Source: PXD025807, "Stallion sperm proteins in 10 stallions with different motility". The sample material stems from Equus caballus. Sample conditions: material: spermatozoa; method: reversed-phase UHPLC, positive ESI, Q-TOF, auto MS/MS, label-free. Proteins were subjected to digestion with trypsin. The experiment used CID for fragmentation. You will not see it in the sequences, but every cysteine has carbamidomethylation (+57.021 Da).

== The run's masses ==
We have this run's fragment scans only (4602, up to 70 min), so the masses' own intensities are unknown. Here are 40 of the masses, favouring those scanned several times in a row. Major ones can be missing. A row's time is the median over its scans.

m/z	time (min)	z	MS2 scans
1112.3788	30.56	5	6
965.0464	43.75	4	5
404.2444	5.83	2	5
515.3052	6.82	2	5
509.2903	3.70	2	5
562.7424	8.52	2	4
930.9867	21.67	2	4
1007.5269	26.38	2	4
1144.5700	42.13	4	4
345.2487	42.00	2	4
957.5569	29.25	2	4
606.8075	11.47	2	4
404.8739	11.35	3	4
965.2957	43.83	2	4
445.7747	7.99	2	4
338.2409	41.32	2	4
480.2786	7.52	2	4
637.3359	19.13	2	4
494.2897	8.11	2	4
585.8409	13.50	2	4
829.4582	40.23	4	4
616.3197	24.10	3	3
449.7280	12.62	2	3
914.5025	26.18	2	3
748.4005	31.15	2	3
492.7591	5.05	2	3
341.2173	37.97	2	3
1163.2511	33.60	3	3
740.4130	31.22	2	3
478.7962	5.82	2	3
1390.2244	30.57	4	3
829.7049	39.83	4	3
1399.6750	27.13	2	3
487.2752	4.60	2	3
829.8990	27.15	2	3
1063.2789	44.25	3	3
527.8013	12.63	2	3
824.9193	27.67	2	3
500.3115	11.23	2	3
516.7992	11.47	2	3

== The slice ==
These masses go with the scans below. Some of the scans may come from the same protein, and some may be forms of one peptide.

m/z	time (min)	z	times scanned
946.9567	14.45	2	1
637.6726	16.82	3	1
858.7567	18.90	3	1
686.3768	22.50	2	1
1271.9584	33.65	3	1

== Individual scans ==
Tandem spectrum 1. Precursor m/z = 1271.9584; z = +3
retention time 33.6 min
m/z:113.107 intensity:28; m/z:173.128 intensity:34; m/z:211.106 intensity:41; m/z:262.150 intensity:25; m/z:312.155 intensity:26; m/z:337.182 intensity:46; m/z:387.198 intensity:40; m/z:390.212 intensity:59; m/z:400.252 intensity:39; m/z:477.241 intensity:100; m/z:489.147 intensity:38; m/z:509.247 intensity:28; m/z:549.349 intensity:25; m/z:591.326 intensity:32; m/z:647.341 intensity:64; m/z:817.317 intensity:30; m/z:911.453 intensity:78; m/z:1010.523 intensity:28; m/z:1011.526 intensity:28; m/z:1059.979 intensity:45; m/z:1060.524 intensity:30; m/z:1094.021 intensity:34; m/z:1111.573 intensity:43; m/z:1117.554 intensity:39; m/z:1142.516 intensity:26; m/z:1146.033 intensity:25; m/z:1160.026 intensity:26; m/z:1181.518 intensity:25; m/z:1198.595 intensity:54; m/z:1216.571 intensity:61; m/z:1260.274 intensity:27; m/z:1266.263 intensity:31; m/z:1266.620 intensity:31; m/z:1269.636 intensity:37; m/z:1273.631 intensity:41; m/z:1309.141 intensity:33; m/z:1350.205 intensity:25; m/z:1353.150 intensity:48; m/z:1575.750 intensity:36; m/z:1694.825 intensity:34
Leading candidate: VTVEDEDDLVAEADHLAGPAAAELLASTVYTGISQSR (confidence 90%)
Protein: Chromosome 5 C1orf56 homolog (A0A9L0SLJ4)
Labelled peaks: 173.128 is a2, 262.150 is y2, 390.212 is y3, 477.241 is y4, 489.147 is int(EDED), 647.341 is y6, 911.453 is y8, 1010.523 is y9, 1011.526 is y9+i, 1059.979 is b21²⁺, 1111.573 is y10, 1160.026 is b23²⁺, 1198.595 is y11, 1216.571 is b24²⁺, 1266.263 is p-NH3³⁺, 1269.636 is y12, 1350.205 is y27²⁺

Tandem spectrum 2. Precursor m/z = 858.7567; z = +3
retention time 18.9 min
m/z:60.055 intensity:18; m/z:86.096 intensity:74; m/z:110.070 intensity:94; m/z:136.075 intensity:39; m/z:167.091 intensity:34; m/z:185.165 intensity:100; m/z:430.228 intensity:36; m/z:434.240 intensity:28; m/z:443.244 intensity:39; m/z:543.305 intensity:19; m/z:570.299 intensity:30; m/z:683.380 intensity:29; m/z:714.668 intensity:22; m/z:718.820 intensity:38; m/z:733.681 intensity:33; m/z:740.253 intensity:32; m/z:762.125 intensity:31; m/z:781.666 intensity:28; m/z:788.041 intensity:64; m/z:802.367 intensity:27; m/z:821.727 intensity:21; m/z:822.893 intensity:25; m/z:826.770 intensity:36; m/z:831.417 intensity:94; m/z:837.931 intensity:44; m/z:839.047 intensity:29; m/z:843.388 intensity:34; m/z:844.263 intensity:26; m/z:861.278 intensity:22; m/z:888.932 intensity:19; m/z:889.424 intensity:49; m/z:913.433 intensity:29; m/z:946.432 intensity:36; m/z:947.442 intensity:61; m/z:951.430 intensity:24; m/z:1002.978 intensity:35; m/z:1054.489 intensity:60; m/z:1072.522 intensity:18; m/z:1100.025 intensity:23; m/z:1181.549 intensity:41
Leading candidate: IVYGHLDDPANQEVERGETYLR (confidence 90%)
Protein: Aconitate hydratase, mitochondrial (ACO2, A0A9L0RDF4)
Labelled peaks: 86.096 is immonium L/I, 110.070 is immonium H, 136.075 is immonium Y, 185.165 is a2, 434.240 is y3-NH3, 570.299 is b5, 683.380 is b6, 733.681 is y19³⁺, 822.893 is y14-NH3²⁺, 831.417 is y14²⁺, 888.932 is y15²⁺, 913.433 is b8, 946.432 is y16²⁺, 947.442 is b17²⁺, 1002.978 is y17²⁺, 1100.025 is y19²⁺, 1181.549 is y20²⁺

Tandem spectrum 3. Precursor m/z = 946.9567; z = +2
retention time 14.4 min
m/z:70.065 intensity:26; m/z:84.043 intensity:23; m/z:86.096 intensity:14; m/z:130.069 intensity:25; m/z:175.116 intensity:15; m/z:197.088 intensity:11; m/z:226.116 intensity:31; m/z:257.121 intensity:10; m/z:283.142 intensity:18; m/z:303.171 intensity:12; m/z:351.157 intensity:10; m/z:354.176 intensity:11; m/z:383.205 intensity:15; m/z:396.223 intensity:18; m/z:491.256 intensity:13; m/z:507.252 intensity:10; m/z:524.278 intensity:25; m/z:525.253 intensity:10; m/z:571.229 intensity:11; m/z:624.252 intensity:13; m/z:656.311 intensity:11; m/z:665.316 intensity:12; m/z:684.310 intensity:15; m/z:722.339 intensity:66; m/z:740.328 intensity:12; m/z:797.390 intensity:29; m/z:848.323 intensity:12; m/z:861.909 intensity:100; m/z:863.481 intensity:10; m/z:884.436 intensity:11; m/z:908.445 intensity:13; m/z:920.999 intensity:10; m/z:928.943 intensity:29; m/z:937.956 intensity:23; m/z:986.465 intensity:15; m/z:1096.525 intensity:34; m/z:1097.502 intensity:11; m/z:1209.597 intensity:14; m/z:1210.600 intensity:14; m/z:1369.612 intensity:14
Leading candidate: IGPQQCISTSVGSSTSQR (confidence 99%)
Protein: RAB2B, member RAS oncogene family (RAB2B, F7AWD2)
Labelled peaks: 70.065 is immonium P, 84.043 is immonium Q-NH3, 86.096 is immonium L/I, 175.116 is y1, 226.116 is int(PQ), 257.121 is int(QQ), 303.171 is y2, 354.176 is int(PQQ), 396.223 is b4, 491.256 is y4, 507.252 is b5-NH3, 524.278 is b5, 656.311 is a6, 665.316 is y6, 684.310 is b6, 722.339 is y7, 740.328 is y14-H2O²⁺, 797.390 is b7, 861.909 is y16²⁺, 884.436 is b8, 908.445 is y9, 937.956 is p-H2O²⁺, 1096.525 is y11, 1209.597 is y12, 1210.600 is b12-H2O, 1369.612 is y13

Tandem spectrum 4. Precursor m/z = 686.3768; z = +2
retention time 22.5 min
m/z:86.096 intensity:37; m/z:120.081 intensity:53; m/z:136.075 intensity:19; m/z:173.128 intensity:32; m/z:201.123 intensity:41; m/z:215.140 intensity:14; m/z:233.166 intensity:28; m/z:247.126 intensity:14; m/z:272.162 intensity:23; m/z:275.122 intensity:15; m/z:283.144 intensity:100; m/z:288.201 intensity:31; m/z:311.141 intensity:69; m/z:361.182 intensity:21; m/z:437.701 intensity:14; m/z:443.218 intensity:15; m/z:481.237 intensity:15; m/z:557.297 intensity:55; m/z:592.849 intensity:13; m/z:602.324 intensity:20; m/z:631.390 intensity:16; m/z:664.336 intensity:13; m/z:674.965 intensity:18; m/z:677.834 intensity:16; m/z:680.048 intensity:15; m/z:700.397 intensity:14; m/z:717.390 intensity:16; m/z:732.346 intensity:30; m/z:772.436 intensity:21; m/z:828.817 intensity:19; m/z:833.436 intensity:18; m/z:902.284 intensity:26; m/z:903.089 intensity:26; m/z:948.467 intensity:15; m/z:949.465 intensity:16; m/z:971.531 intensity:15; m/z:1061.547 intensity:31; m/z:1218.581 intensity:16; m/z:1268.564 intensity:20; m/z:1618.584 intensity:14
Leading candidate: SLADLTAVDIPTR (confidence 90%)
Protein: NADH dehydrogenase [ubiquinone] iron-sulfur protein 3, mitochondrial (NDUFS3, A0A5F5PRK6)
Labelled peaks: 86.096 is immonium L/I, 173.128 is a2, 201.123 is b2, 272.162 is b3, 700.397 is y6

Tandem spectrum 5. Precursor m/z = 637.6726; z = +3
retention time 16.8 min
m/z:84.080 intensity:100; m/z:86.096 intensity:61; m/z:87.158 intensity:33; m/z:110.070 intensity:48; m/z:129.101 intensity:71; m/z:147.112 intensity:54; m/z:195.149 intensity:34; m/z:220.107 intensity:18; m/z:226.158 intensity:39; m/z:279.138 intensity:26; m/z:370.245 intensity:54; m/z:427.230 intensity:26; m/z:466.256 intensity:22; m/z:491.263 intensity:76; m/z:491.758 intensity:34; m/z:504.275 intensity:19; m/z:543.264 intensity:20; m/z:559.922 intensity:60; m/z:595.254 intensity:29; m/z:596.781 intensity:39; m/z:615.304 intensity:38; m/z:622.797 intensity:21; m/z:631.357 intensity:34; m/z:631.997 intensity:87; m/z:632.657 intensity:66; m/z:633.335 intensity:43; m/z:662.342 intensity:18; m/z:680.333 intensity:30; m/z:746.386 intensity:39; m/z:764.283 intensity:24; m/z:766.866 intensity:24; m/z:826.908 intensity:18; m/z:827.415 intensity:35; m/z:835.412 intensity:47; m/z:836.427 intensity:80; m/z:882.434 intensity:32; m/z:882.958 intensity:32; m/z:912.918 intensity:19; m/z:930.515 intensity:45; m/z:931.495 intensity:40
Leading candidate: KIQQGLFDVHNEANGIK (confidence 90%)
Protein: RAB2B, member RAS oncogene family (RAB2B, F7AWD2)
Labelled peaks: 84.080 is immonium K-NH3, 86.096 is immonium L/I, 110.070 is immonium H, 129.101 is y1-H2O, 147.112 is y1, 370.245 is b3, 427.230 is int(IQQG), 491.263 is y9²⁺, 631.997 is p-NH3³⁺, 826.908 is y15-NH3²⁺, 827.415 is y15-NH3²⁺+i, 835.412 is y15²⁺, 882.434 is y8, 882.958 is b16²⁺, 930.515 is b8

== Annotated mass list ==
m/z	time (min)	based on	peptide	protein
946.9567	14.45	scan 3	IGPQQCISTSVGSSTSQR	RAB2B
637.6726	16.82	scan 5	KIQQGLFDVHNEANGIK	RAB2B
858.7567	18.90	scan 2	IVYGHLDDPANQEVERGETYLR	ACO2
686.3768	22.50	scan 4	SLADLTAVDIPTR	NDUFS3
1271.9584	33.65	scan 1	VTVEDEDDLVAEADHLAGPAAAELLASTVYTGISQSR	Chromosome 5 C1orf56 homolog (A0A9L0SLJ4)

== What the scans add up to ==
- Scans 3 and 5: 2 peptides of RAB2B, member RAS oncogene family (RAB2B, F7AWD2). These scans cover residues 170-204 of its 216 residues.